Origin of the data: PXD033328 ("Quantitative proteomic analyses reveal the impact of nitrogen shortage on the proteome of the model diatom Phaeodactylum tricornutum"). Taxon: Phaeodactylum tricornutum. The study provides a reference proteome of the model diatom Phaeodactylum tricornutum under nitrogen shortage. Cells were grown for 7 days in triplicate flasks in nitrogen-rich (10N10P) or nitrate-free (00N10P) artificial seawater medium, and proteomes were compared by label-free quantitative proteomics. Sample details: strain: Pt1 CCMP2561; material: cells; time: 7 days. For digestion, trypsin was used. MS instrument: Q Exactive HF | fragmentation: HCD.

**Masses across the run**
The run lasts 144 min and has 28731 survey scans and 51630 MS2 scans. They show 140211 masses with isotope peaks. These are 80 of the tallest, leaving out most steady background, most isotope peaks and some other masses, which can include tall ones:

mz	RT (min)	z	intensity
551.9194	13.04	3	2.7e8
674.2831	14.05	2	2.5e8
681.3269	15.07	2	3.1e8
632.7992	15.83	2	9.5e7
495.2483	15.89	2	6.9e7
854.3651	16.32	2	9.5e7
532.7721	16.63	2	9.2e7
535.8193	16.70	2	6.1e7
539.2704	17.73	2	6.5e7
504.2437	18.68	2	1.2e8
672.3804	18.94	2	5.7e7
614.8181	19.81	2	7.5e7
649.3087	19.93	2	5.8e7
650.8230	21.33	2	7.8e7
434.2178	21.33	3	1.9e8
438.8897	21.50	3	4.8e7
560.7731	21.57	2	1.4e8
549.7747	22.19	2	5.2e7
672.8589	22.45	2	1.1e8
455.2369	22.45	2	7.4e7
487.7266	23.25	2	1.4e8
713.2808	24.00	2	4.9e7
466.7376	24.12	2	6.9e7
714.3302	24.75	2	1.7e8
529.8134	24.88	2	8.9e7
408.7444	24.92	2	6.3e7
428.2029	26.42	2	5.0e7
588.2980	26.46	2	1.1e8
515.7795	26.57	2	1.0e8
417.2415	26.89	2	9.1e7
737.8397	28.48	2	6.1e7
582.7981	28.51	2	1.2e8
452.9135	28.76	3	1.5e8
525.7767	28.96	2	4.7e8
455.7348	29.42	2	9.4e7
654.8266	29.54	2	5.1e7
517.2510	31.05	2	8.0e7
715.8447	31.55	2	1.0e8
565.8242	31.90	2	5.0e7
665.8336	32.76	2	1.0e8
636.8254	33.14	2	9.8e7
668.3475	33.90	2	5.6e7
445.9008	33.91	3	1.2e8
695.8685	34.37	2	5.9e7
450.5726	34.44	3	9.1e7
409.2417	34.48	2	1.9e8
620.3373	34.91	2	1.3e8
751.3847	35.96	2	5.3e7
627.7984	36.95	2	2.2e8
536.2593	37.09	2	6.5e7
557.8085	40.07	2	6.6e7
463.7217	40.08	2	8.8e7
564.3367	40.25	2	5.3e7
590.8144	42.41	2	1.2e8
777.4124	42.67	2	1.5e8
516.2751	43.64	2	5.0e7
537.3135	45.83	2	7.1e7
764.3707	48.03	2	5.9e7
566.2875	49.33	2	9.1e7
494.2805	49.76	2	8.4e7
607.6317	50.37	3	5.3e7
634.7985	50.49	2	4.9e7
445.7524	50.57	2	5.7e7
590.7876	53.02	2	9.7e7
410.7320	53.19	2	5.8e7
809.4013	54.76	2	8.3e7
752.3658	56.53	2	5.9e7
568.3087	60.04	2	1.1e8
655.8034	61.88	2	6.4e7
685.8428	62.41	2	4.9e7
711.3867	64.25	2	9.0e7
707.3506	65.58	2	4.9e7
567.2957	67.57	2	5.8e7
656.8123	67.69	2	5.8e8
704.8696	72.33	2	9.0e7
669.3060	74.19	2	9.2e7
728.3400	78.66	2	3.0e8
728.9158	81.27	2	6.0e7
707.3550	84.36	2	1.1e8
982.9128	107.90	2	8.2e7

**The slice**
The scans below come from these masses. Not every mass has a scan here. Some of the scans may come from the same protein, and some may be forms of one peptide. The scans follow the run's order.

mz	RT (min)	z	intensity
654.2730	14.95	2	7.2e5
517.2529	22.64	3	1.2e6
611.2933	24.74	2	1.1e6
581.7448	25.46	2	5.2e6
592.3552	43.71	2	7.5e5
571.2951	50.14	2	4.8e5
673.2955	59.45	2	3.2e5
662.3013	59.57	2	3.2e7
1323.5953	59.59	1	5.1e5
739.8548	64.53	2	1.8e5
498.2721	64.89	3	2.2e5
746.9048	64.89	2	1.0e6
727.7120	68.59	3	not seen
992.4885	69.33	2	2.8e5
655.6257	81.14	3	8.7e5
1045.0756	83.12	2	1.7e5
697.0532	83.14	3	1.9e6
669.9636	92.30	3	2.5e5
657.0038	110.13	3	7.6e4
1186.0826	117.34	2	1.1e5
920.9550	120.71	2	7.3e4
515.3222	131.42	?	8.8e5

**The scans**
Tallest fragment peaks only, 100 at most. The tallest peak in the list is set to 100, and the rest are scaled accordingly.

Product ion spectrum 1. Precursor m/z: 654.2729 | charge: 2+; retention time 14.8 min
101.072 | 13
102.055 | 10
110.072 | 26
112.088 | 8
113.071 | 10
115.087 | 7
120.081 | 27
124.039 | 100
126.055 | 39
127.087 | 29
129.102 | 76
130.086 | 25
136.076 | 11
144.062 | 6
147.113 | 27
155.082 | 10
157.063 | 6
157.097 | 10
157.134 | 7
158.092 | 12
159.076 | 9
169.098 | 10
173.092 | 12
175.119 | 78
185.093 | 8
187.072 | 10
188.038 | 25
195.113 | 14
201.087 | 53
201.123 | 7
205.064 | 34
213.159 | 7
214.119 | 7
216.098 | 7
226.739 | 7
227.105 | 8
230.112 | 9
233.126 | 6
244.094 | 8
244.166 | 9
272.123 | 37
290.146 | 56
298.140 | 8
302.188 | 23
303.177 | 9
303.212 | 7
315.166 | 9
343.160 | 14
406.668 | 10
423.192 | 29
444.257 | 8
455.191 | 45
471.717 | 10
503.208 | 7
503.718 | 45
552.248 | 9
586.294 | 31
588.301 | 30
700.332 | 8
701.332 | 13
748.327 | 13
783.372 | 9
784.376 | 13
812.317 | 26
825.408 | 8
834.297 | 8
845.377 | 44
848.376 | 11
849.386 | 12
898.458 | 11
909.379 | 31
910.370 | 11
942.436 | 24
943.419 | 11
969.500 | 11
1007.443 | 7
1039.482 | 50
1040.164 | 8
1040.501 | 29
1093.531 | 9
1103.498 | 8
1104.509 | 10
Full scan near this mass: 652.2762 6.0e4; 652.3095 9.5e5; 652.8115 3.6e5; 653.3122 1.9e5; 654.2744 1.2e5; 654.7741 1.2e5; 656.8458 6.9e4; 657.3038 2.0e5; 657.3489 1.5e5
Candidate: GM[+15.9949]PPPPYM[+15.9949]DDR 0.99
What each peak is: 112.088 -> imm(R-NH3), 136.076 -> imm(Y), 158.092 -> y1-NH3, 175.119 -> y1, 205.064 -> b2, 290.146 -> y2, 406.668 -> y6^2, 423.192 -> y7-CH4SO^2, 455.191 -> y7^2, 471.717 -> y8-CH4SO^2, 503.718 -> y8^2, 552.248 -> y9^2, 748.327 -> y6-CH4SO, 812.317 -> y6, 845.377 -> y7-CH4SO, 909.379 -> y7, 942.436 -> y8-CH4SO, 1039.482 -> y9-CH4SO, 1103.498 -> y9, 1104.509 -> y9 isotope

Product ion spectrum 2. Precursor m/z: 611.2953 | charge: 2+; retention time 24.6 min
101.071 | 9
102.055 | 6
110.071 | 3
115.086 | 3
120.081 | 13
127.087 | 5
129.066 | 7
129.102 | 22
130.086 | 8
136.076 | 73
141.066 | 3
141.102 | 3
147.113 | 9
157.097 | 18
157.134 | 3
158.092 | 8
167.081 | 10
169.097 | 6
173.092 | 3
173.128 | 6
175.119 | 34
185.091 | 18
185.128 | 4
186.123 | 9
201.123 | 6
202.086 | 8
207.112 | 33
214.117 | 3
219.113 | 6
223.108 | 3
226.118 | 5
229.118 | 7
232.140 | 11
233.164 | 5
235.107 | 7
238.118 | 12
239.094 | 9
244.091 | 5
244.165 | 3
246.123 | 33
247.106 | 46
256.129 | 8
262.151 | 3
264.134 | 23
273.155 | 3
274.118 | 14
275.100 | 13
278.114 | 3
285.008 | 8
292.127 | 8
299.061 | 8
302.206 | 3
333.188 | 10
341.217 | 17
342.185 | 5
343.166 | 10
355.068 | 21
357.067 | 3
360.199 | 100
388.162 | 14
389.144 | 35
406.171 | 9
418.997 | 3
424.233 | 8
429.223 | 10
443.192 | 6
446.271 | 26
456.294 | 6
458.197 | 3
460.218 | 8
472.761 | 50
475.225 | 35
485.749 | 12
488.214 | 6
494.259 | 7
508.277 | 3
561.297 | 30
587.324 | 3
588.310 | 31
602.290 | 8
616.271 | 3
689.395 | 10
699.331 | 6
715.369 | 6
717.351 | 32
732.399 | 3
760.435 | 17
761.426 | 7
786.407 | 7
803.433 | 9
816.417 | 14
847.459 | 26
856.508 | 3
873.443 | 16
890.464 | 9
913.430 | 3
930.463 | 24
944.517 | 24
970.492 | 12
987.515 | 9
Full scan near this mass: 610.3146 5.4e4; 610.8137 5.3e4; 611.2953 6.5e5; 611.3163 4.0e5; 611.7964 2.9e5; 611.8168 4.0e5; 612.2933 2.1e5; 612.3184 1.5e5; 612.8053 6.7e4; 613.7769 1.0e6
Candidate: QYNVELN[+0.9840]QGR 0.99
What each peak is: 101.071 -> a1, 102.055 -> imm(E), 136.076 -> imm(Y), 158.092 -> y1-NH3, 175.119 -> y1, 186.123 -> NV-CO internal, 201.123 -> VE-CO internal, 214.117 -> NV internal, 229.118 -> VE internal, 232.140 -> y2, 244.091 -> N[+0.9840]Q internal, 264.134 -> a2, 274.118 -> b2-H2O, 275.100 -> b2-NH3, 278.114 -> YN internal, 292.127 -> b2, 342.185 -> y3-H2O, 360.199 -> y3, 388.162 -> b3-H2O, 389.144 -> b3-NH3, 406.171 -> b3, 458.197 -> y4-NH3, 475.225 -> y4, 488.214 -> b4-NH3, 588.310 -> y5, 602.290 -> precursor-H2O^2, 616.271 -> b5-H2O, 717.351 -> y6, 816.417 -> y7, 913.430 -> y8-NH3, 930.463 -> y8

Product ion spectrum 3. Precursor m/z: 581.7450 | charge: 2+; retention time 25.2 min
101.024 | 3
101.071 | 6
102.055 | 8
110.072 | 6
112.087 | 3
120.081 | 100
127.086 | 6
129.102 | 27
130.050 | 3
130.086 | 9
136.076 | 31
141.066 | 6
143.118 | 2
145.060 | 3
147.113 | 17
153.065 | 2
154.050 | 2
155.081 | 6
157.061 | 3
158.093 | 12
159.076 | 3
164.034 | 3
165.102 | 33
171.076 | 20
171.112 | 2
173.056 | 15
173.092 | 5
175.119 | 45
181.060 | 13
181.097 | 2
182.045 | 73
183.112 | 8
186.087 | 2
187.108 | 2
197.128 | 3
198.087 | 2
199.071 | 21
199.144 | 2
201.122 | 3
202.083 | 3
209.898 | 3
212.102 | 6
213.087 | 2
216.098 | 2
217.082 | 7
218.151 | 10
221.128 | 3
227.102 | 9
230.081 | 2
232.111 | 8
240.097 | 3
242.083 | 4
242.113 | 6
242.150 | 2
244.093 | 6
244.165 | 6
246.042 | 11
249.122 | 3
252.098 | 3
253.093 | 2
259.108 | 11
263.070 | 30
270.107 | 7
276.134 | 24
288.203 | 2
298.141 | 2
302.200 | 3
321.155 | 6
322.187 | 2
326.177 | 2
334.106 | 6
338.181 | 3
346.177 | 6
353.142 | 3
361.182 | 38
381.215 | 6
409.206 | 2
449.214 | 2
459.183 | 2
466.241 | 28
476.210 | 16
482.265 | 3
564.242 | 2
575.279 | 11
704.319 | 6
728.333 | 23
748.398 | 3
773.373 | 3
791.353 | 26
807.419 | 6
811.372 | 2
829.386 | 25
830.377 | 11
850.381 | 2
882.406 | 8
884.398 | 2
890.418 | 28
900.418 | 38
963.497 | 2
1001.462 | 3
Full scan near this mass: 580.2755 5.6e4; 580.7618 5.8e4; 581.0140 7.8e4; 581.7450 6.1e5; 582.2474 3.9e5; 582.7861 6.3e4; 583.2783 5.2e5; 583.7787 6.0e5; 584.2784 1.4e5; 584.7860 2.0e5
Candidate: DM[+15.9949]ATFDQYR 0.99
What each peak is: 101.071 -> imm(Q), 112.087 -> imm(R-NH3), 120.081 -> imm(F), 136.076 -> imm(Y), 158.093 -> y1-NH3, 175.119 -> y1, 199.071 -> b2-CH4SO, 263.070 -> b2, 270.107 -> b3-CH4SO, 321.155 -> y2-NH3, 334.106 -> b3, 338.181 -> y2, 449.214 -> y3-NH3, 466.241 -> y3, 564.242 -> y4-NH3, 728.333 -> y5, 811.372 -> y6-H2O, 829.386 -> y6, 882.406 -> y7-H2O, 900.418 -> y7

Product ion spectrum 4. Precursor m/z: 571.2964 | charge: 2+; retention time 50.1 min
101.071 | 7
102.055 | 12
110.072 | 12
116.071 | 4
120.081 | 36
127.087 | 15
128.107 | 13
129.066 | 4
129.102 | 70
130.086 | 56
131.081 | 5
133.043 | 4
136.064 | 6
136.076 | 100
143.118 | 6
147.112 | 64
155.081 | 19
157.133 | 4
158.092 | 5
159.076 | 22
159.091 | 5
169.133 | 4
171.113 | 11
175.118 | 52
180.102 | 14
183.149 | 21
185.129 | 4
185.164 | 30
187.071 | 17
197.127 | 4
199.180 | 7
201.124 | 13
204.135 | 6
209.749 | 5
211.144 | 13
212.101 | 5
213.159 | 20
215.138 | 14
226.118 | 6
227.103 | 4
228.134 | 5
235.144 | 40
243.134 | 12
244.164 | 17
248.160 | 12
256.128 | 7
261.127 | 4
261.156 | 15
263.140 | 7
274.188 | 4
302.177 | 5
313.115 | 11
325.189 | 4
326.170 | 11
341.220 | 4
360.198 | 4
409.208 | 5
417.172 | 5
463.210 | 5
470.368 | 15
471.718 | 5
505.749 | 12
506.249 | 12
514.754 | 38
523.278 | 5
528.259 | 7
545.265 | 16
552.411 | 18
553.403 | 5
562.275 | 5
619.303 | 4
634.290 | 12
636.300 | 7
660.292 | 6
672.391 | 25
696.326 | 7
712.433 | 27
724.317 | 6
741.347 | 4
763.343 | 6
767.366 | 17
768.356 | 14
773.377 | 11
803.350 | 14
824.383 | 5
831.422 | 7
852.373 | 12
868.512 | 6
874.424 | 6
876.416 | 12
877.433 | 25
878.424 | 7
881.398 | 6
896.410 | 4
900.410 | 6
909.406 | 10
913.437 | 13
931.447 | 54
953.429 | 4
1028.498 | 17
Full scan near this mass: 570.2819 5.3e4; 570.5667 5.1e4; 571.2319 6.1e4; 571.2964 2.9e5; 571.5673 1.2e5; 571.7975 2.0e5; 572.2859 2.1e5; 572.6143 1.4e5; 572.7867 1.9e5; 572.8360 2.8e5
Candidate: LPGTIDFAGTK, carrying a sodium ion in place of a proton (+21.982 Da) at an undetermined site 0.90
What each peak is: 120.081 -> imm(F), 129.102 -> y1-H2O, 130.086 -> y1-NH3, 147.112 -> y1, 183.149 -> a2, 211.144 -> b2, 248.160 -> y2, 256.128 -> PGT internal, 505.749 -> y10-H2O^2, 506.249 -> y10-H2O^2 isotope, 514.754 -> y10^2, 619.303 -> b6, 660.292 -> y6, 773.377 -> y7, 874.424 -> y8, 876.416 -> b9-H2O, 913.437 -> y9-H2O, 931.447 -> y9, 1028.498 -> y10

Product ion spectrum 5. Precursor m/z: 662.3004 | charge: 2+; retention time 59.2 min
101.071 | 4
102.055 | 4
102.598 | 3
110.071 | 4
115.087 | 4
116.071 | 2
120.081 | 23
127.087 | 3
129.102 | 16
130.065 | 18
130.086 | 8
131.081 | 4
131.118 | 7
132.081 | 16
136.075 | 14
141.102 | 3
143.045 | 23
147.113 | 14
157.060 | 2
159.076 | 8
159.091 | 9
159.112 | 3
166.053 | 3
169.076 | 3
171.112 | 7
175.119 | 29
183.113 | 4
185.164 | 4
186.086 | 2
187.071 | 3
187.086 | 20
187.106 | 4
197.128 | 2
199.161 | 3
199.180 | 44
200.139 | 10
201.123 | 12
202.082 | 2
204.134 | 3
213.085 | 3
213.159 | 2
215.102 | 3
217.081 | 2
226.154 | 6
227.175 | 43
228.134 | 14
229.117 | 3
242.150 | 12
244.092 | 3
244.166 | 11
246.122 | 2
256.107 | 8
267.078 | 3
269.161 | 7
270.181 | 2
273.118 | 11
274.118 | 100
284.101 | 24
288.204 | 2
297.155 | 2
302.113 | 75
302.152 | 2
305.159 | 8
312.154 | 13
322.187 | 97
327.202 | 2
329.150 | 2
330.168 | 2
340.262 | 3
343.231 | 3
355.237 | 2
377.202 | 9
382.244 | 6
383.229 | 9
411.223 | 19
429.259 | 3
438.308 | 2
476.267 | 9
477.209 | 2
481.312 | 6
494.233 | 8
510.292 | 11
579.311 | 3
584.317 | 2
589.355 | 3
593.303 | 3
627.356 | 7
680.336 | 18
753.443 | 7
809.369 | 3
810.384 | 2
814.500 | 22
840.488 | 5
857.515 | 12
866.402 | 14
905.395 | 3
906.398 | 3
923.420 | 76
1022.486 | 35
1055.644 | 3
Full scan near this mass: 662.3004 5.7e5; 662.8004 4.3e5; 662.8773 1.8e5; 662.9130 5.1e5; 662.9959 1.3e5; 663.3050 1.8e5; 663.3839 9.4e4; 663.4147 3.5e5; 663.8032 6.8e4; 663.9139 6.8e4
Candidate: DWVGGESVGDFR 0.99
What each peak is: 102.055 -> imm(E), 120.081 -> imm(F), 159.076 -> GE-CO internal, 159.091 -> imm(W), 159.112 -> SV-CO internal, 175.119 -> y1, 187.071 -> GE internal, 187.106 -> SV internal, 217.081 -> ES internal, 244.092 -> GGE internal, 274.118 -> a2, 284.101 -> b2-H2O, 302.113 -> b2, 305.159 -> y2-NH3, 322.187 -> y2, 477.209 -> y4-NH3, 494.233 -> y4, 593.303 -> y5, 680.336 -> y6, 866.402 -> y8, 906.398 -> y9-NH3, 923.420 -> y9, 1022.486 -> y10

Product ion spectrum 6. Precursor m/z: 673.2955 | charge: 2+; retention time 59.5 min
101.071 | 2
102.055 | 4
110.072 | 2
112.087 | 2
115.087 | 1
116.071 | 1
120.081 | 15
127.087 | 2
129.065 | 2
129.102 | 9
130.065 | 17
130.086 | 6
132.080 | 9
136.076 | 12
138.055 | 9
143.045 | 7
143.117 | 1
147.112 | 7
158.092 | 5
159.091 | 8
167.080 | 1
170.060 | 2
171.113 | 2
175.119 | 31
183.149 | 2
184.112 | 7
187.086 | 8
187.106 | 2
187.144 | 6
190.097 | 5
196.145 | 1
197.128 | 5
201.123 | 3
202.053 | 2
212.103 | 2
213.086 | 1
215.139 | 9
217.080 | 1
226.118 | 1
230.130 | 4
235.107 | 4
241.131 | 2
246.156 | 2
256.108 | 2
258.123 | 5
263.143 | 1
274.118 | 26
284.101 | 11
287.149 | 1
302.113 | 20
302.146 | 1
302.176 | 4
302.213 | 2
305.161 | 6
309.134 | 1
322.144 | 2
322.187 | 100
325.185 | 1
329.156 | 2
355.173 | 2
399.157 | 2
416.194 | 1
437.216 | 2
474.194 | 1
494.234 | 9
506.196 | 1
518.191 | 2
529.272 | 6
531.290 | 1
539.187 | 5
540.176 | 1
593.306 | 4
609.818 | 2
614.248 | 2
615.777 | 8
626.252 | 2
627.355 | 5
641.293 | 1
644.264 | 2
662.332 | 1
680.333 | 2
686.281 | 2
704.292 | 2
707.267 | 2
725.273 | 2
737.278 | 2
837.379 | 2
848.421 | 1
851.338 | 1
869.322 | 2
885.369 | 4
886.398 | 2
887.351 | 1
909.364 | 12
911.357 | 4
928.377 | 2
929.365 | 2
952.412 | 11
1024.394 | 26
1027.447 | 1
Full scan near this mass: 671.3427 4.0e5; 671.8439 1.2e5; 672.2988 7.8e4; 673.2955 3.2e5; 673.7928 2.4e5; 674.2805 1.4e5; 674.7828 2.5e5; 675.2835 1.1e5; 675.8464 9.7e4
Relative to scan 5, this peptide measures about 21.99 Da heavier. Shared peaks include that scan's b2, y1, y2, y4, y5 and y6.
Candidate: DWVGGESVGDFR, carrying a sodium ion in place of a proton (+21.982 Da) at an undetermined site 0.90
What each peak is: 112.087 -> imm(R-NH3), 120.081 -> imm(F), 158.092 -> y1-NH3, 159.091 -> imm(W), 175.119 -> y1, 187.106 -> SV internal, 274.118 -> a2, 284.101 -> b2-H2O, 302.113 -> b2, 305.161 -> y2-NH3, 322.187 -> y2, 437.216 -> y3, 494.234 -> y4, 593.306 -> y5, 615.777 -> y11^2, 662.332 -> y6-H2O, 680.333 -> y6, 909.364 -> b9, 928.377 -> y9-NH3, 1024.394 -> b10, 1027.447 -> y10-NH3

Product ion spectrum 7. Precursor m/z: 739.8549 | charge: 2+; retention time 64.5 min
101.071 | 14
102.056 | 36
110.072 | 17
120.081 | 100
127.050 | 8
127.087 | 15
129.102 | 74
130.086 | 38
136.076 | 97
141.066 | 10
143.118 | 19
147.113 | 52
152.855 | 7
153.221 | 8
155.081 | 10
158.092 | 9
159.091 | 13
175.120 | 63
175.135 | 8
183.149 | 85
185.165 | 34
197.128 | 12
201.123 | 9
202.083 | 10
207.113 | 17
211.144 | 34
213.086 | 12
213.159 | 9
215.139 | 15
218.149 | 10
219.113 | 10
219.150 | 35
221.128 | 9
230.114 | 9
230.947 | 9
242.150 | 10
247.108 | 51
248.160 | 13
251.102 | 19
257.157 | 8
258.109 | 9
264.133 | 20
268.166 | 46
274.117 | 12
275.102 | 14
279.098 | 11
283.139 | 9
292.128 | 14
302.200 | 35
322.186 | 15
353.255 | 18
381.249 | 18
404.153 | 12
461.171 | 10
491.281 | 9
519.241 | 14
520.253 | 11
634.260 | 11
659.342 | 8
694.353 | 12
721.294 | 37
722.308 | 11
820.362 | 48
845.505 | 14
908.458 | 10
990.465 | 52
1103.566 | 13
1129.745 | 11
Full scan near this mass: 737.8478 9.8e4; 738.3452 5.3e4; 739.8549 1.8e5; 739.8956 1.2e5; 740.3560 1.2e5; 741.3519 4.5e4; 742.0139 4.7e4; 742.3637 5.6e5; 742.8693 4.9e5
Candidate: YDPLGLVSDGDEAK 0.99
What each peak is: 102.056 -> imm(E), 129.102 -> y1-H2O, 130.086 -> y1-NH3, 136.076 -> imm(Y), 147.113 -> y1, 201.123 -> y2-NH3, 218.149 -> y2, 251.102 -> a2, 268.166 -> PLG internal, 279.098 -> b2, 381.249 -> PLGL internal, 519.241 -> y5, 634.260 -> y6, 659.342 -> b6, 721.294 -> y7, 820.362 -> y8, 990.465 -> y10, 1103.566 -> y11

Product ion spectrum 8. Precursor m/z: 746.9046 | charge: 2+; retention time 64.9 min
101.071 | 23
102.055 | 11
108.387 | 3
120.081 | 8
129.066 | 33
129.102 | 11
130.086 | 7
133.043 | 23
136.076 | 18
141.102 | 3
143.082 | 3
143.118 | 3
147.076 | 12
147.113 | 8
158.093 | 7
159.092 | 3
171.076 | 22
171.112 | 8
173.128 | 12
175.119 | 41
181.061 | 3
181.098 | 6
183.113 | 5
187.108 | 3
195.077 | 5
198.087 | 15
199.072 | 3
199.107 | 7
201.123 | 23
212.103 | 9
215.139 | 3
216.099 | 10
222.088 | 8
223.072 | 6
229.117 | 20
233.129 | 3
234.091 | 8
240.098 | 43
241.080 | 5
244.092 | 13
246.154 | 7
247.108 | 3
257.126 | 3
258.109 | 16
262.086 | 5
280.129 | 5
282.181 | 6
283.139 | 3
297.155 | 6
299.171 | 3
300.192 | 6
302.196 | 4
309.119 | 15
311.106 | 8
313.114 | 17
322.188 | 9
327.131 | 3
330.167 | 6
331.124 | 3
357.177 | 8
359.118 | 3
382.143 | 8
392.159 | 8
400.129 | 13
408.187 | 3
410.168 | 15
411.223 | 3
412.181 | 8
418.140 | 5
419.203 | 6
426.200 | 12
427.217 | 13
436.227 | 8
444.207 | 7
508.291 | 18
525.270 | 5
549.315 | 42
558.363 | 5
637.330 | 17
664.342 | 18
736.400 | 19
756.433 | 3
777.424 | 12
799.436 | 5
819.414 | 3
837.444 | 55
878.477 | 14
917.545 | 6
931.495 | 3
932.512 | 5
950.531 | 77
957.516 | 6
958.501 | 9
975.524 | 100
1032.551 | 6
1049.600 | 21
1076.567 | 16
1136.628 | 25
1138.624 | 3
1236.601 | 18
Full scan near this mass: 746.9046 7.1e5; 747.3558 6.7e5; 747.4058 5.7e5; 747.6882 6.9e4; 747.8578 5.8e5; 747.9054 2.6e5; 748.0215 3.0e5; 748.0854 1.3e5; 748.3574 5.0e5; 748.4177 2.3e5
Candidate: LDQSVLTVEYVAR 0.99
What each peak is: 101.071 -> imm(Q), 102.055 -> imm(E), 136.076 -> imm(Y), 158.093 -> y1-NH3, 175.119 -> y1, 201.123 -> a2, 229.117 -> b2, 246.154 -> y2, 282.181 -> SVL-H2O internal, 300.192 -> SVL internal, 313.114 -> DQS-H2O internal, 330.167 -> TVE internal, 331.124 -> DQS internal, 357.177 -> b3, 426.200 -> b4-H2O, 444.207 -> b4, 508.291 -> y4, 525.270 -> b5-H2O, 637.330 -> y5, 736.400 -> y6, 837.444 -> y7, 932.512 -> y8-H2O, 950.531 -> y8, 1049.600 -> y9, 1136.628 -> y10
Probable second peptide in the scan: EQC[+57.0215]TPTLDINFR (2+, m/z 747.36): 258.109 -> b2, 322.188 -> y2, 418.140 -> b3, 436.227 -> y3, 549.315 -> y4, 664.342 -> y5, 777.424 -> y6, 878.477 -> y7, 975.524 -> y8, 1076.567 -> y9, 1236.601 -> y10

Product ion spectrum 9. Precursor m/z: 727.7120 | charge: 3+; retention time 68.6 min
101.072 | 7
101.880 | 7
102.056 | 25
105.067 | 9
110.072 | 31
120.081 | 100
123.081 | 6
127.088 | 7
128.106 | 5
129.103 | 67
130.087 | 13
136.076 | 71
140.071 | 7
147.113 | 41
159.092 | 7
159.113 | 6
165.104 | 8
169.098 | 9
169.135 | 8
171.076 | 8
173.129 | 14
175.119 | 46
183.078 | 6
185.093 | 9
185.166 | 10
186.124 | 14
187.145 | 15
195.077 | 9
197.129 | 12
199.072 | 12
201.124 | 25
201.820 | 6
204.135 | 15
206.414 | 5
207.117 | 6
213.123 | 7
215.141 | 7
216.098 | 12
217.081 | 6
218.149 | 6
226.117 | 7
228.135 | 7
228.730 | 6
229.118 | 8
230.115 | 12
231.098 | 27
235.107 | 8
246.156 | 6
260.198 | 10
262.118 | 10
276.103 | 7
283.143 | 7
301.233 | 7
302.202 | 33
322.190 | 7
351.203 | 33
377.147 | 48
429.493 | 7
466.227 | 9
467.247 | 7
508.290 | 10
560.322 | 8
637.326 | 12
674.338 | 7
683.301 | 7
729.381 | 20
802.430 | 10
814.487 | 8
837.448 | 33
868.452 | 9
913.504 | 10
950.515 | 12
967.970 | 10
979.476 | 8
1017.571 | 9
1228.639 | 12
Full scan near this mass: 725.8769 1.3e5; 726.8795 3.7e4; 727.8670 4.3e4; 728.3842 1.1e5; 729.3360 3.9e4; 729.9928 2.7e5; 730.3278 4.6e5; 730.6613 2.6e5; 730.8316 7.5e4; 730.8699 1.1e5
Candidate: ETTNGGKLDQSVLTVEYVAR with an M+1 precursor 0.65; else ETTN[+0.9840]GGKLDQSVLTVEYVAR 0.05
Either deamidation, or the instrument picked a heavier isotope.
What each peak is (best match): 101.072 -> imm(Q), 102.056 -> a1, 136.076 -> imm(Y), 175.119 -> y1, 231.098 -> b2, 246.156 -> y2, 467.247 -> y8-NH3^2, 508.290 -> y4, 637.326 -> y5, 802.430 -> y14-NH3^2, 837.448 -> y7, 950.515 -> y8, 967.970 -> b18^2

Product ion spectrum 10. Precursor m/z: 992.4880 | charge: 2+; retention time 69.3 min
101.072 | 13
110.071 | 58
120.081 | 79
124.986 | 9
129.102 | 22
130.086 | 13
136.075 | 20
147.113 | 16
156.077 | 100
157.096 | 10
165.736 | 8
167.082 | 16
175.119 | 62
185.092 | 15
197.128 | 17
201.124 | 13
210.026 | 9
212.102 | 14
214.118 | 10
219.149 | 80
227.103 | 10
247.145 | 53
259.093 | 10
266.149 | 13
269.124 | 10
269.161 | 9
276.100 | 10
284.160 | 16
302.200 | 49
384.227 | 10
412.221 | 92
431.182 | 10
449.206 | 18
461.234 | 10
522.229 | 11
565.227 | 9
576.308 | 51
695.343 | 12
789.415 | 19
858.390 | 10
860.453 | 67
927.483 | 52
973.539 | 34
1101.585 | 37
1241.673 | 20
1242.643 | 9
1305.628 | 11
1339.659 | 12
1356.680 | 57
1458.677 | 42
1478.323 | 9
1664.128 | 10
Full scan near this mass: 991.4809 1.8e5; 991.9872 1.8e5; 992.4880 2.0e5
Candidate: FVSDIN[+0.9840]GM[+15.9949]QIANVSNSLR with an M+2 precursor 0.90
What each peak is: 101.072 -> imm(Q), 120.081 -> imm(F), 175.119 -> y1, 219.149 -> a2, 247.145 -> b2, 449.206 -> b4, 576.308 -> y5, 789.415 -> y7, 860.453 -> y8, 973.539 -> y9, 1101.585 -> y10, 1356.680 -> y13-CH4SO

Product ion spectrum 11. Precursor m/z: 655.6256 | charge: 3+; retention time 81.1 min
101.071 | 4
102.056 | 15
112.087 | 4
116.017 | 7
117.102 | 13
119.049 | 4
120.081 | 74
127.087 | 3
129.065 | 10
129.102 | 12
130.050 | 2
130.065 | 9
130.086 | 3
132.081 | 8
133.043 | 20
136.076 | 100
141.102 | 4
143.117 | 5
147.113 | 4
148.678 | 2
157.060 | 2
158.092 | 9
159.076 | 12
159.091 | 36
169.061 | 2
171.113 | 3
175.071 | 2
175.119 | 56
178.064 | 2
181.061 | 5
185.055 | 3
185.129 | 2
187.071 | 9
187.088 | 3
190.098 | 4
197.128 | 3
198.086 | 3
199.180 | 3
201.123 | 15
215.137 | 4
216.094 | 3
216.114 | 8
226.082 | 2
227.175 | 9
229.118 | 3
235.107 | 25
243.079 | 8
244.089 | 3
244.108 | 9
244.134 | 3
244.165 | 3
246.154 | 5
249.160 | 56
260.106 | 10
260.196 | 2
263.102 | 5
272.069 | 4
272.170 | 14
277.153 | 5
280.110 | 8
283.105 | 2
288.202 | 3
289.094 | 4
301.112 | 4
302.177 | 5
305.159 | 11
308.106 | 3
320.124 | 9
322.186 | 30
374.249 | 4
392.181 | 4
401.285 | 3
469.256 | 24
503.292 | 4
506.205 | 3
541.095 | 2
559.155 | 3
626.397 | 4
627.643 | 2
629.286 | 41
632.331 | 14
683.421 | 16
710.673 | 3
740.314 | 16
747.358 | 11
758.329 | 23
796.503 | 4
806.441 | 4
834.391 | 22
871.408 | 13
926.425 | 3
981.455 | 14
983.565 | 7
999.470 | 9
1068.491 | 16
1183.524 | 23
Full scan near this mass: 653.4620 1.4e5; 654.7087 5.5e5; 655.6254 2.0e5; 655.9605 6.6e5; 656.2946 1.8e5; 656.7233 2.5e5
Candidate: YIDFGWDSFSDEEKAR 0.99
What each peak is: 102.056 -> imm(E), 112.087 -> imm(R-NH3), 120.081 -> imm(F), 136.076 -> imm(Y), 158.092 -> y1-NH3, 159.091 -> imm(W), 175.119 -> y1, 201.123 -> ID-CO internal, 216.114 -> GW-CO internal, 229.118 -> ID internal, 235.107 -> SF internal, 244.108 -> GW internal, 246.154 -> y2, 249.160 -> a2, 263.102 -> DF internal, 277.153 -> b2, 320.124 -> DFG internal, 374.249 -> y3, 392.181 -> b3, 503.292 -> y4, 632.331 -> y5, 747.358 -> y6, 834.391 -> y7, 981.455 -> y8, 1068.491 -> y9, 1183.524 -> y10

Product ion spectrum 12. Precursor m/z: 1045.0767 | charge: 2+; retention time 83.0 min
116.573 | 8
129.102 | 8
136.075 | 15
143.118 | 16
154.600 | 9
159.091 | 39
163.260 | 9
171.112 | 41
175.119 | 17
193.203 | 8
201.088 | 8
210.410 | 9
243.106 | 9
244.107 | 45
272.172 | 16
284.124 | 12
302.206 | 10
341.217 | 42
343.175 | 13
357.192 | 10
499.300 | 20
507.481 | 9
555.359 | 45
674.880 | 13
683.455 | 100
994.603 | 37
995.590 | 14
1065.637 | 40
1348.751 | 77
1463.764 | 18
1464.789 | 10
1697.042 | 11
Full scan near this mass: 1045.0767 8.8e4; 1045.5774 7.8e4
Candidate: AVIGWVDPADAPVDKPGLLR 0.90
What each peak is: 143.118 -> a2, 159.091 -> imm(W), 171.112 -> b2, 175.119 -> y1, 244.107 -> GW internal, 284.124 -> DPA internal, 341.217 -> b4, 343.175 -> GWV internal, 357.192 -> IGW internal, 555.359 -> y5, 674.880 -> y13^2, 683.455 -> y6, 994.603 -> y9, 1065.637 -> y10, 1348.751 -> y13

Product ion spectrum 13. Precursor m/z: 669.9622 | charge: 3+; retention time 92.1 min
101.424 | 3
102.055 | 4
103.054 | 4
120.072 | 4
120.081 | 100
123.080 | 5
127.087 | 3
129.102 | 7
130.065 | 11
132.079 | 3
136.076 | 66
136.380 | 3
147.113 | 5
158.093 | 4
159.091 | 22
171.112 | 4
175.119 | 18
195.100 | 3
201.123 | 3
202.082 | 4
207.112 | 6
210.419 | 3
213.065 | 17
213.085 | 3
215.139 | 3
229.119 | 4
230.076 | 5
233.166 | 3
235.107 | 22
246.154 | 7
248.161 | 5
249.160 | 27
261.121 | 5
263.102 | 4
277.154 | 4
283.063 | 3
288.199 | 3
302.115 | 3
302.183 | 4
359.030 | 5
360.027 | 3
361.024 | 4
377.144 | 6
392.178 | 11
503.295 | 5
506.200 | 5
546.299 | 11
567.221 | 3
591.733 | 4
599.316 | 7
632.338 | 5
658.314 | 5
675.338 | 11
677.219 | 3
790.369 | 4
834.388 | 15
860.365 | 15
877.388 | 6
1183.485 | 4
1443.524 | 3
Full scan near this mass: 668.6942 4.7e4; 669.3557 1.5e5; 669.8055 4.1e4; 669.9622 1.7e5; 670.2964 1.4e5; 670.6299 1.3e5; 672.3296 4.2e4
Against scan 11, the neutral mass is about 43.01 Da heavier. Shared peaks include scan 11's b2, b3, y1 and y2. Shifted by that mass: that scan's y4 to 546.299, y5 to 675.338, y6 to 790.369, y7 to 877.388.
Candidate: YIDFGWDSFSDEEK[+43.0058]AR 0.90
What each peak is: 102.055 -> imm(E), 120.081 -> imm(F), 136.076 -> imm(Y), 158.093 -> y1-NH3, 159.091 -> imm(W), 175.119 -> y1, 201.123 -> ID-CO internal, 207.112 -> SF-CO internal, 229.119 -> ID internal, 235.107 -> SF internal, 246.154 -> y2, 249.160 -> a2, 263.102 -> DF internal, 277.154 -> b2, 392.178 -> b3, 506.200 -> DFGW internal, 546.299 -> y4, 658.314 -> y5-NH3, 675.338 -> y5, 790.369 -> y6, 860.365 -> y7-NH3, 877.388 -> y7

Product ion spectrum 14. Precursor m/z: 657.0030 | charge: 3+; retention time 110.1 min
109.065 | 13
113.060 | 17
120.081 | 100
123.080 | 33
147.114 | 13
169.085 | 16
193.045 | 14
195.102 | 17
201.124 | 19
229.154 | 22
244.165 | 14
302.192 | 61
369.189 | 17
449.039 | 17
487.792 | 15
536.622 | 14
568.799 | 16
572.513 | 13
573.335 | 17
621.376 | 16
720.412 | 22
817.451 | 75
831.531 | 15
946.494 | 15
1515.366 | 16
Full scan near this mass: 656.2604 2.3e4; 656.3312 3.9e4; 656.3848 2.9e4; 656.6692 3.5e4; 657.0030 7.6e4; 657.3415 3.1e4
Candidate: KEDLQM[+15.9949]LFEPFGELVR with an M+2 precursor 0.90
What each peak is: 120.081 -> imm(F), 573.335 -> y5, 720.412 -> y6, 817.451 -> y7, 946.494 -> y8

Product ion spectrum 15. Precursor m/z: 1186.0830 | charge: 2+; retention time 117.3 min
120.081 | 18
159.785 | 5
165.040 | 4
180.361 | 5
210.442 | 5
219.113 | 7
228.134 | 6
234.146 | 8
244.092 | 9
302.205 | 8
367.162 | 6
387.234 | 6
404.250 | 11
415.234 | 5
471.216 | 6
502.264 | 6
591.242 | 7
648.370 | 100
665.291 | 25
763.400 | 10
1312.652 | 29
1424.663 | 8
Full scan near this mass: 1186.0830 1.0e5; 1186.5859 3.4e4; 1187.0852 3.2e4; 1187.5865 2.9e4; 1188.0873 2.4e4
Candidate: AFENEAGVIQPTGFFDPFGLSK 0.90
What each peak is: 120.081 -> imm(F), 219.113 -> b2, 228.134 -> AGV internal, 234.146 -> y2, 244.092 -> EN internal, 404.250 -> y4, 415.234 -> PFGL internal, 502.264 -> PFGLS internal, 591.242 -> b5, 648.370 -> y6, 665.291 -> PTGFFD internal, 763.400 -> y7, 1312.652 -> y12

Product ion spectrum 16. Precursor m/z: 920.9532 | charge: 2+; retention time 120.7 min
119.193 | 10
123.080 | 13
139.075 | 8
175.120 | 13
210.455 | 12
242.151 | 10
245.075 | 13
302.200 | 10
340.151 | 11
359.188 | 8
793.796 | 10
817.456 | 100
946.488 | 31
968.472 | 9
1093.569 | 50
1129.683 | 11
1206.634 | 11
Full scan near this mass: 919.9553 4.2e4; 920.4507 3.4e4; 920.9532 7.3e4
Candidate: EDLQM[+15.9949]LFEPFGELVR with an M+2 precursor 0.90
What each peak is: 175.120 -> y1, 242.151 -> LQ internal, 245.075 -> b2, 340.151 -> b3-H2O, 817.456 -> y7, 946.488 -> y8, 1093.569 -> y9, 1206.634 -> y10

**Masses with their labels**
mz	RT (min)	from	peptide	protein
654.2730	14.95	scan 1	GM[+15.9949]PPPPYM[+15.9949]DDR	RRM domain-containing protein (B7G4Q6)
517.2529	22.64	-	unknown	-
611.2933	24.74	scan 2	QYNVELN[+0.9840]QGR	Protein fucoxanthin chlorophyll a/c protein (A0A8J9S4P9)
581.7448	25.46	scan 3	DM[+15.9949]ATFDQYR	Protein fucoxanthin chlorophyll a/c protein (A0A8J9X5X0)
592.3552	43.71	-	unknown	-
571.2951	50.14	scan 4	LPGTIDFAGTK and a sodium ion in place of a proton (+21.982 Da), position not fixed by the fragments	Protein fucoxanthin chlorophyll a/c protein (A0A8J9S4P9)
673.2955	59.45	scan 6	DWVGGESVGDFR and a sodium ion in place of a proton (+21.982 Da), position not fixed by the fragments	Protein fucoxanthin chlorophyll a/c protein (A0A8J9S4P9)
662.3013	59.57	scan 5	DWVGGESVGDFR	Protein fucoxanthin chlorophyll a/c protein (A0A8J9S4P9)
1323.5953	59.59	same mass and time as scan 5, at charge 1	DWVGGESVGDFR	Protein fucoxanthin chlorophyll a/c protein (A0A8J9S4P9)
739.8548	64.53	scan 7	YDPLGLVSDGDEAK	Protein fucoxanthin chlorophyll a/c protein (A0A8J9S4P9)
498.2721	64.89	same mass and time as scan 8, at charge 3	LDQSVLTVEYVAR	RRM domain-containing protein (B7G4Q6)
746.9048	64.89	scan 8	LDQSVLTVEYVAR	RRM domain-containing protein (B7G4Q6)
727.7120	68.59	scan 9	ETTNGGKLDQSVLTVEYVAR with an M+1 precursor (uncertain)	RRM domain-containing protein (B7G4Q6), if the peptide is right
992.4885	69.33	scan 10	FVSDIN[+0.9840]GM[+15.9949]QIANVSNSLR with an M+2 precursor	RRM domain-containing protein (B7G4Q6)
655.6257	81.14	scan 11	YIDFGWDSFSDEEKAR	Protein fucoxanthin chlorophyll a/c protein (A0A8J9S4P9)
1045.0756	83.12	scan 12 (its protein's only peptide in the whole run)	AVIGWVDPADAPVDKPGLLR	Uncharacterized protein (A0A8J9SEX7) (rests on one peptide)
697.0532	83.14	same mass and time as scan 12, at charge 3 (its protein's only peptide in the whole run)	AVIGWVDPADAPVDKPGLLR	Uncharacterized protein (A0A8J9SEX7) (rests on one peptide)
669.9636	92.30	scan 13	YIDFGWDSFSDEEK[+43.0058]AR	Protein fucoxanthin chlorophyll a/c protein (A0A8J9S4P9)
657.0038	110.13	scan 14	KEDLQM[+15.9949]LFEPFGELVR with an M+2 precursor	RRM domain-containing protein (B7G4Q6)
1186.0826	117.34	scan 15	AFENEAGVIQPTGFFDPFGLSK	Protein fucoxanthin chlorophyll a/c protein (A0A8J9X5X0)
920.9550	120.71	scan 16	EDLQM[+15.9949]LFEPFGELVR with an M+2 precursor	RRM domain-containing protein (B7G4Q6)
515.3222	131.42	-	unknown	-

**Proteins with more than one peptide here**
- Scans 1, 8, 10, 14 and 16: 5 peptides of RRM domain-containing protein (PHATRDRAFT_47737, B7G4Q6). These scans cover residues 100-117, 156-171, 201-213 and 251-261 of its 361 residues. Scan 9 may belong here too.
- Scans 2, 4, 5, 6, 7, 11 and 13: 5 peptides of Protein fucoxanthin chlorophyll a/c protein (PTTT1_LOCUS16897, A0A8J9S4P9). These scans cover residues 48-61, 92-102, 138-149 and 152-177 of its 204 residues.
- Scans 3 and 15: 2 peptides of Protein fucoxanthin chlorophyll a/c protein (PTTT1_LOCUS43426, A0A8J9X5X0). These scans cover residues 32-53 and 56-64 of its 196 residues.